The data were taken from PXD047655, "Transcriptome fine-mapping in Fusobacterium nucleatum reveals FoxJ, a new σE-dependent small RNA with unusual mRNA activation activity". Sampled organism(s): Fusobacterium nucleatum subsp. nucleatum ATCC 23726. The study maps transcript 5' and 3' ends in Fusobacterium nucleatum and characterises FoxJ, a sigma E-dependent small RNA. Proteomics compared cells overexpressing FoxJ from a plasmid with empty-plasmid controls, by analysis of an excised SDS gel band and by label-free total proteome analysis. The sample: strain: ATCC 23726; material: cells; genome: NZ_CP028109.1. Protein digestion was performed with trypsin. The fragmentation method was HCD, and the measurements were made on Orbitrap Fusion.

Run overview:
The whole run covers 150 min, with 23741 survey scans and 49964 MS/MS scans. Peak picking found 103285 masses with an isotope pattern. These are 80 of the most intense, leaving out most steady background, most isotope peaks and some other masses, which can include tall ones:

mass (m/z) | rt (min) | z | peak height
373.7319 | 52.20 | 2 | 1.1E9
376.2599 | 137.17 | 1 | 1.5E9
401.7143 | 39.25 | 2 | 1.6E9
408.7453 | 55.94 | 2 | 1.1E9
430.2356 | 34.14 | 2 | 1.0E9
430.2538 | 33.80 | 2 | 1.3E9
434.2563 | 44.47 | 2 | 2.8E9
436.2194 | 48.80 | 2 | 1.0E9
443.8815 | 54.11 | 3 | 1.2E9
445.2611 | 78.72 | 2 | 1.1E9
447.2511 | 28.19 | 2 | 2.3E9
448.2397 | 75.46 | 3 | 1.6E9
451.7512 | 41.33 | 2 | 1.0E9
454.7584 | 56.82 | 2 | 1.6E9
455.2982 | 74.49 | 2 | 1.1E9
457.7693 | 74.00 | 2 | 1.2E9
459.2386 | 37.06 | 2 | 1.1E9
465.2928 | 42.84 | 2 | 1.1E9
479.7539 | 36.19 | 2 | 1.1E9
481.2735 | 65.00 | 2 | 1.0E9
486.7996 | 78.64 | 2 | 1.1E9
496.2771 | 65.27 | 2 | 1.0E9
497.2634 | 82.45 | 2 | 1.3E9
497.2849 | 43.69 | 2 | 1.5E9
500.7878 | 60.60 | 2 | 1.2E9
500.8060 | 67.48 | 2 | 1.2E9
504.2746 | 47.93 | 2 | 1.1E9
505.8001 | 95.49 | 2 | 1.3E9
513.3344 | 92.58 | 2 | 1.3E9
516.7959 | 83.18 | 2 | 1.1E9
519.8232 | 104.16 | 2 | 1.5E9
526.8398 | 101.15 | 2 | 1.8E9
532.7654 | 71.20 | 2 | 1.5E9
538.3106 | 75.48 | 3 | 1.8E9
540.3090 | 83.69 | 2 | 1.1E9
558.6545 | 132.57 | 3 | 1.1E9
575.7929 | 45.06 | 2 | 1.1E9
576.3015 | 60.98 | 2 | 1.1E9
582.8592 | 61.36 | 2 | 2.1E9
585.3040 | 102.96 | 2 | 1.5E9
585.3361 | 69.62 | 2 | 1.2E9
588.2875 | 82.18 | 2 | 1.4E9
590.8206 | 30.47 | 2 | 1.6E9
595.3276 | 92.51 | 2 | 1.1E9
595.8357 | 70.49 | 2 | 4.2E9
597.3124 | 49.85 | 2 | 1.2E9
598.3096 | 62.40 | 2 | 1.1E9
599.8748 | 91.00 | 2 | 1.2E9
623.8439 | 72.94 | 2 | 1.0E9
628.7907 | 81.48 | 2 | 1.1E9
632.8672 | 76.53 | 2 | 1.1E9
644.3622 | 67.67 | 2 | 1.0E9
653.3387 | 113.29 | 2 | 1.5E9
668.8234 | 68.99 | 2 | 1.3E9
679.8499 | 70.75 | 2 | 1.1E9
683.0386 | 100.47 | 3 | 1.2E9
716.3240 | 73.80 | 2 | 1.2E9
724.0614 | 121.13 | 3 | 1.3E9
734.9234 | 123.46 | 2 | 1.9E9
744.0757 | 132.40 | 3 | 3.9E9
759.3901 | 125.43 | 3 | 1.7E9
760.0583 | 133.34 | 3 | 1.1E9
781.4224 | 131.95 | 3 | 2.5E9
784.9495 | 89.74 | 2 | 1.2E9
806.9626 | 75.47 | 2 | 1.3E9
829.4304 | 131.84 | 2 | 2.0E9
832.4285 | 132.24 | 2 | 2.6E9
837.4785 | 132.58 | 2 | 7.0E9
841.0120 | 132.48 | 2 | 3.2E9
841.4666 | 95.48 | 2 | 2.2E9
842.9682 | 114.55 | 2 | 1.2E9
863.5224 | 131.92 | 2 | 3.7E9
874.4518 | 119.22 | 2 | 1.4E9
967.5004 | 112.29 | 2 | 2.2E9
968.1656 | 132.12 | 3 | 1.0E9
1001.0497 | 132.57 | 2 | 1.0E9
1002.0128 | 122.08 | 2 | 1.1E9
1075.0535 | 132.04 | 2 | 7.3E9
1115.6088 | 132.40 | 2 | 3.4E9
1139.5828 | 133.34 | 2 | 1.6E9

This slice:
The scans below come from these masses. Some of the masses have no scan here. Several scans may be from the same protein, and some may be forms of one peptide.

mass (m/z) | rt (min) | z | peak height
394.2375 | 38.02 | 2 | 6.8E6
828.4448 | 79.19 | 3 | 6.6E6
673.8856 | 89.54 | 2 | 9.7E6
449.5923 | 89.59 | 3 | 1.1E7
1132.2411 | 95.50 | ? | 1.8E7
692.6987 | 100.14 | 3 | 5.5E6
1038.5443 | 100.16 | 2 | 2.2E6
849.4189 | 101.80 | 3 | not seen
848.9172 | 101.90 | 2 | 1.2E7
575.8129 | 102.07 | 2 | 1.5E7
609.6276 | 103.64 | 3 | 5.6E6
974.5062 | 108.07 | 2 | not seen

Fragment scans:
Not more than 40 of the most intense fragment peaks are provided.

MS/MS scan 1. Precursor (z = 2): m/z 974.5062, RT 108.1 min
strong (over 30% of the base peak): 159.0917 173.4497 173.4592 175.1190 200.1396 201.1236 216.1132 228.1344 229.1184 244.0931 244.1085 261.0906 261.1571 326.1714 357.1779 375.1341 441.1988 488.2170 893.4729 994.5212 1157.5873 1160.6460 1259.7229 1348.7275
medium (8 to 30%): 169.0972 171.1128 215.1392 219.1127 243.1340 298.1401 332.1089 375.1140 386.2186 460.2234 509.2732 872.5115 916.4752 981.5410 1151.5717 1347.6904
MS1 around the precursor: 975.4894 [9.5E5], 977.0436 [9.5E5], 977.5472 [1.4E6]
Proposed sequence: MENLIANDGVGEIAFLNK
Posterior probability: 0.50
Lower-ranked matches: other, probability 0.50
Protein: PP-loop family protein (HMPREF0397_1291, D5RDK6), if the peptide is right
Matched peaks:
  261.1571 y2
  1347.6904 y13
  261.0906 b2
  375.1341 b3
  488.2170 b4
  460.2234 a4

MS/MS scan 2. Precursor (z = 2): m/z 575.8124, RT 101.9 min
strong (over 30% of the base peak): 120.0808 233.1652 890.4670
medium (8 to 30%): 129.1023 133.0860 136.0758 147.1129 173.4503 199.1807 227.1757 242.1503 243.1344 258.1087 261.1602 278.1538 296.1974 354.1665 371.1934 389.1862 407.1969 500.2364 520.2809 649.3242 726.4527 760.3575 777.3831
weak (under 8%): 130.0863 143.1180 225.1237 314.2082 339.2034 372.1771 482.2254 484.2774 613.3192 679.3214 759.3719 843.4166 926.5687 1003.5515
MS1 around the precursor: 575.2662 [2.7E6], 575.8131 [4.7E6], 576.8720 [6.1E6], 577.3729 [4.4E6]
Proposed sequence: FLLQELEMK
Posterior probability: 0.99
Protein: PP-loop family protein (HMPREF0397_1291, D5RDK6)
Matched peaks:
  147.1129 y1
  278.1538 y2
  407.1969 y3
  520.2809 y4
  649.3242 y5
  777.3831 y6
  890.4670 y7
  1003.5515 y8
  261.1602 b2
  129.1023 y1-H2O
  130.0863 y1-NH3
  389.1862 y3-H2O
  759.3719 y6-H2O
  760.3575 y6-NH3
  233.1652 a2
  199.1807 int(LL-CO)
  225.1237 int(EL-H2O)
  227.1757 int(LL)
  242.1503 int(LQ)
  243.1344 int(EL)
  258.1087 int(QE)
  354.1665 int(ELE-H2O)
  371.1934 int(LQE)
  372.1771 int(ELE)
  484.2774 int(LLQE)
  500.2364 int(QELE)
  120.0808 imm. F

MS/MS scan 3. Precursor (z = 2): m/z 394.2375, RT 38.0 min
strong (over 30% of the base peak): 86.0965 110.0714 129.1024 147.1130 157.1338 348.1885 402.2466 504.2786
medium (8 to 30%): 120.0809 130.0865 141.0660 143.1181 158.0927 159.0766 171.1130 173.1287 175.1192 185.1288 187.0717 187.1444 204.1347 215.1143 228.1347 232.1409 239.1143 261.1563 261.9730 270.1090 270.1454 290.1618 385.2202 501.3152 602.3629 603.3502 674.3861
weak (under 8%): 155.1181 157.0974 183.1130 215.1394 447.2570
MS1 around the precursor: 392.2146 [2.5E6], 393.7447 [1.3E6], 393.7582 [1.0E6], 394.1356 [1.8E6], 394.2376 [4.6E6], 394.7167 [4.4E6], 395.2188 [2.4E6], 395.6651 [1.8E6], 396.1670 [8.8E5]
Proposed sequence: IAVGVSGGK
Posterior probability: 0.99
Protein: PP-loop family protein (HMPREF0397_1291, D5RDK6)
Matched peaks:
  147.1130 y1
  204.1347 y2
  261.1563 y3
  348.1885 y4
  447.2570 y5
  504.2786 y6
  603.3502 y7
  674.3861 y8
  185.1288 b2
  129.1024 y1-H2O
  130.0865 y1-NH3
  157.1338 a2
  143.1181 int(AV-CO)
  157.0974 int(VG)
  171.1130 int(AV)
  228.1347 int(AVG)
  86.0965 imm. L/I

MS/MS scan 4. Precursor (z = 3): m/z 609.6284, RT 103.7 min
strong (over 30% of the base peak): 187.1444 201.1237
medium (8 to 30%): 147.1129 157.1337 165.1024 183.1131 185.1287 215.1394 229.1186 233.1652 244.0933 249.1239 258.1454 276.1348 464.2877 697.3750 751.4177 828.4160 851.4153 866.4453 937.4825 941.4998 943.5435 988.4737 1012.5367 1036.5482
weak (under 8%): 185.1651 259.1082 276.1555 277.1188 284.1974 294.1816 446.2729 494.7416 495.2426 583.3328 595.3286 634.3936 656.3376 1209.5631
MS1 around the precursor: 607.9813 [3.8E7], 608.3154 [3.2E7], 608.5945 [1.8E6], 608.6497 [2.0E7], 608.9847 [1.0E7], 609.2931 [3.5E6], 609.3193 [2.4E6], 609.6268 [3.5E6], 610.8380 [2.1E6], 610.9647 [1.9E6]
Proposed sequence: DLEFIGYHGLFEEEK as its M+1 isotope
Posterior probability: 0.90
Protein: Bifunctional folate synthesis protein (folK, D5RF45)
Matched peaks:
  147.1129 y1
  276.1555 y2
  851.4153 y7
  988.4737 y8
  494.7416 y8 2+
  229.1186 b2
  258.1454 y2-H2O
  259.1082 y4-NH3 2+
  201.1237 a2
  495.2426 y8 2+ isotope

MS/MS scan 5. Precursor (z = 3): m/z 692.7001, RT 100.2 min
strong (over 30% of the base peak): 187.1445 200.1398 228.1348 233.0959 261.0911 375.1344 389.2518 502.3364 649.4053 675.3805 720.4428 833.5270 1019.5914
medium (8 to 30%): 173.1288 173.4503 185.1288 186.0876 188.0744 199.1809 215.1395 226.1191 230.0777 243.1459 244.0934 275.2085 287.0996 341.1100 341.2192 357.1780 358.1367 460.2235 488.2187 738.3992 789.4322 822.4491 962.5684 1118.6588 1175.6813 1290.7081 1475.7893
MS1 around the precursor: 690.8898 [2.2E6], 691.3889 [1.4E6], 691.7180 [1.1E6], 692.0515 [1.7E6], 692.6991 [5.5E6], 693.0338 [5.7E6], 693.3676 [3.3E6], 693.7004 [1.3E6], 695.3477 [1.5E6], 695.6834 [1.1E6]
Proposed sequence: MENLIANDGVGEIAFLNKK
Posterior probability: 0.99
Protein: PP-loop family protein (HMPREF0397_1291, D5RDK6)
Matched peaks:
  275.2085 y2
  389.2518 y3
  502.3364 y4
  649.4053 y5
  720.4428 y6
  833.5270 y7
  962.5684 y8
  1019.5914 y9
  1118.6588 y10
  1175.6813 y11
  1290.7081 y12
  1475.7893 y14
  738.3992 y14 2+
  261.0911 b2
  375.1344 b3
  488.2187 b4
  233.0959 a2
  460.2235 a4
  185.1288 int(IA)
  186.0876 int(AN)
  200.1398 int(NL-CO)
  228.1348 int(NL)
  230.0777 int(ND)
  243.1459 int(NK)
  244.0934 int(EN)
  287.0996 int(NDG)
  341.2192 int(NLI)
  357.1780 int(ENL)
  358.1367 int(ANDG)

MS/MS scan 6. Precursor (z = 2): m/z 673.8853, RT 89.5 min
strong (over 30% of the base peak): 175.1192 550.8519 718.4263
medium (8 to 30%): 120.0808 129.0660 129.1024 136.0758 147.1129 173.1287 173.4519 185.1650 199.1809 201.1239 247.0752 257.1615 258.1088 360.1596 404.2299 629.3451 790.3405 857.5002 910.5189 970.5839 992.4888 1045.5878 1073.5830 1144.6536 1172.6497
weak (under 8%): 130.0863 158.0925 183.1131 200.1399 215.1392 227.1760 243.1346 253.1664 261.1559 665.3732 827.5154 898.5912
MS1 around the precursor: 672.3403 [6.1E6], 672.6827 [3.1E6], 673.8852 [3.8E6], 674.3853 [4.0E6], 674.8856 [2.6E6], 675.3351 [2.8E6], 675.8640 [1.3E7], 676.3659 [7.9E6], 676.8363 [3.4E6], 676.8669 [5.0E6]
Proposed sequence: MDIIRPLAYVR
Posterior probability: 0.99
Protein: PP-loop family protein (HMPREF0397_1291, D5RDK6)
Matched peaks:
  175.1192 y1
  718.4263 y6
  550.8519 y9 2+
  247.0752 b2
  360.1596 b3
  629.3451 b5
  910.5189 b8
  1073.5830 b9
  1172.6497 b10
  158.0925 y1-NH3
  257.1615 y2-NH3
  857.5002 y7-NH3
  970.5839 y8-NH3
  1045.5878 a9
  1144.6536 a10
  665.3732 precursor-NH3 2+
  199.1809 int(II-CO)
  227.1760 int(II)
  136.0758 imm. Y

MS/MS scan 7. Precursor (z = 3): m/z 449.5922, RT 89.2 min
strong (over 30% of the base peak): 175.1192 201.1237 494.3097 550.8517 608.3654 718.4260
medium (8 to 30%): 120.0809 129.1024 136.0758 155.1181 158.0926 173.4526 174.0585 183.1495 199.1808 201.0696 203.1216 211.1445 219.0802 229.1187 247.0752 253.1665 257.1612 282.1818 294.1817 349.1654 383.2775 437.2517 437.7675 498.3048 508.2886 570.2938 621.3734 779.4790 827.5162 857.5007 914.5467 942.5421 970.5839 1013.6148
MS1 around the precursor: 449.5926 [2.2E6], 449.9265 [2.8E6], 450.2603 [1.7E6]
Same neutral mass as scan 6, in a different charge state and at about the same time. The peaks in common include scan 6's b2, y1, y6 and y9 2+.
Proposed sequence: MDIIRPLAYVR
Posterior probability: 0.99
Protein: PP-loop family protein (HMPREF0397_1291, D5RDK6)
Matched peaks:
  175.1192 y1
  437.2517 y3
  508.2886 y4
  621.3734 y5
  718.4260 y6
  437.7675 y7 2+
  494.3097 y8 2+
  550.8517 y9 2+
  608.3654 y10 2+
  247.0752 b2
  158.0926 y1-NH3
  257.1612 y2-NH3
  857.5007 y7-NH3
  970.5839 y8-NH3
  219.0802 a2
  183.1495 int(PL-CO)
  201.1237 int(DI-CO)
  211.1445 int(PL)
  229.1187 int(DI)
  282.1818 int(PLA)
  383.2775 int(IIR)
  498.3048 int(DIIR)
  136.0758 imm. Y

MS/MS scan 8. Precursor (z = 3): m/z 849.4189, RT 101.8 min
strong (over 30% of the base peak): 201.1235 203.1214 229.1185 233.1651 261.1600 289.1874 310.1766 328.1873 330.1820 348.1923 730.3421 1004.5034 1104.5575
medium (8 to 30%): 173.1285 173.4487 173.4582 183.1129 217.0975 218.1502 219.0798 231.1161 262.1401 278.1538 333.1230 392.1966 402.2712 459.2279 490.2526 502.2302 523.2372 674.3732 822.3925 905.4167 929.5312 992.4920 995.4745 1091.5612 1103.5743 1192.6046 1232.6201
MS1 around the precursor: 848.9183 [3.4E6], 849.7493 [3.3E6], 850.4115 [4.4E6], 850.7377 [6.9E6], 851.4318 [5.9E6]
Proposed sequence: SKNFEVKFISM[+15.9949]N[+0.9840]PGFEAIDIDK
Posterior probability: 0.40
Lower-ranked matches: SKN[+0.9840]FEVKFISM[+15.9949]NPGFEAIDIDK, probability 0.10; other, probability 0.50
Protein: PP-loop family protein (HMPREF0397_1291, D5RDK6), if the peptide is right
Matched peaks, assuming the first:
  262.1401 y2
  490.2526 y4
  674.3732 y6
  1104.5575 y10
  330.1820 b3

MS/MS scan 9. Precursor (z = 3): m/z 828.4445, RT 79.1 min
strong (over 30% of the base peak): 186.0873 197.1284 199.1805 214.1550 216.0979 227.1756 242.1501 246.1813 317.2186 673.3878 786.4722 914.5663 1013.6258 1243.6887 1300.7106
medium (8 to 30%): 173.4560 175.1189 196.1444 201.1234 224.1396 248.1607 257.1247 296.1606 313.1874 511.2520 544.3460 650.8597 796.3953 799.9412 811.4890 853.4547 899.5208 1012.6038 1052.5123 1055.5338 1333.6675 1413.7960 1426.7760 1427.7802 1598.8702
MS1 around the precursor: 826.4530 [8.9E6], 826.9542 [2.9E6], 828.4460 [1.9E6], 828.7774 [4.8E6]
Proposed sequence: no confident match

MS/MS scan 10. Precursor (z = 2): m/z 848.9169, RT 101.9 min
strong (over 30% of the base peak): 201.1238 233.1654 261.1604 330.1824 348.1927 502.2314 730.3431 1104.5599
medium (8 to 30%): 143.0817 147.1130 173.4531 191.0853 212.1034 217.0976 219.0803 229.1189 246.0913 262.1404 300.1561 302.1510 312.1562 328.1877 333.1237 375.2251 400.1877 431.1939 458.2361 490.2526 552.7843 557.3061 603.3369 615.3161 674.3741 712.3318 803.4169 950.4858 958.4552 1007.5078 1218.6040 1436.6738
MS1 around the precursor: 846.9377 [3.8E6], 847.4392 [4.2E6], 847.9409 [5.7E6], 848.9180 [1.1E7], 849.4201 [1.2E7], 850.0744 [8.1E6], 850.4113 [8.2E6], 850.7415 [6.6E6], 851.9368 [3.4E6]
Proposed sequence: FISMNPGFEAIDIDK
Posterior probability: 0.99
Protein: PP-loop family protein (HMPREF0397_1291, D5RDK6)
Matched peaks:
  147.1130 y1
  262.1404 y2
  375.2251 y3
  490.2526 y4
  603.3369 y5
  674.3741 y6
  803.4169 y7
  950.4858 y8
  1007.5078 y9
  1104.5599 y10
  552.7843 y10 2+
  1218.6040 y11
  1436.6738 y13
  261.1604 b2
  348.1927 b3
  330.1824 b3-H2O
  233.1654 a2
  191.0853 int(SM-CO)
  201.1238 int(IS)
  212.1034 int(NP)
  219.0803 int(SM)
  229.1189 int(ID)
  246.0913 int(MN)
  300.1561 int(AID)
  302.1510 int(PGF)
  333.1237 int(SMN)
  431.1939 int(PGFE)
  502.2314 int(PGFEA)
  615.3161 int(PGFEAI)

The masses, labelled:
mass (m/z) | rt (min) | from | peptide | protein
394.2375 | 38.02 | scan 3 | IAVGVSGGK | PP-loop family protein (D5RDK6)
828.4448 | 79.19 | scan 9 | not assigned | -
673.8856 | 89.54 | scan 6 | MDIIRPLAYVR | PP-loop family protein (D5RDK6)
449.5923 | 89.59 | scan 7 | MDIIRPLAYVR | PP-loop family protein (D5RDK6)
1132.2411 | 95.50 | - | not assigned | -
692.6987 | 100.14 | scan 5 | MENLIANDGVGEIAFLNKK | PP-loop family protein (D5RDK6)
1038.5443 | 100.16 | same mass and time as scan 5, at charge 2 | MENLIANDGVGEIAFLNKK | PP-loop family protein (D5RDK6)
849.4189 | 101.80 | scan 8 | SKNFEVKFISM[+15.9949]N[+0.9840]PGFEAIDIDK (only a guess) | PP-loop family protein (D5RDK6), if the peptide is right
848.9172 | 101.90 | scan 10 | FISMNPGFEAIDIDK | PP-loop family protein (D5RDK6)
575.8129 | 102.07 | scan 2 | FLLQELEMK | PP-loop family protein (D5RDK6)
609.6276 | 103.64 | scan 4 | DLEFIGYHGLFEEEK as its M+1 isotope | folK
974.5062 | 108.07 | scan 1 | MENLIANDGVGEIAFLNK (uncertain) | PP-loop family protein (D5RDK6), if the peptide is right

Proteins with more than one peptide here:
- Scans 2, 3, 5, 6, 7 and 10: 5 peptides of PP-loop family protein (HMPREF0397_1291, D5RDK6). These scans cover residues 1-19, 54-62, 86-100, 192-202 and 238-246 of its 277 residues. Scans 1 and 8 may belong here too.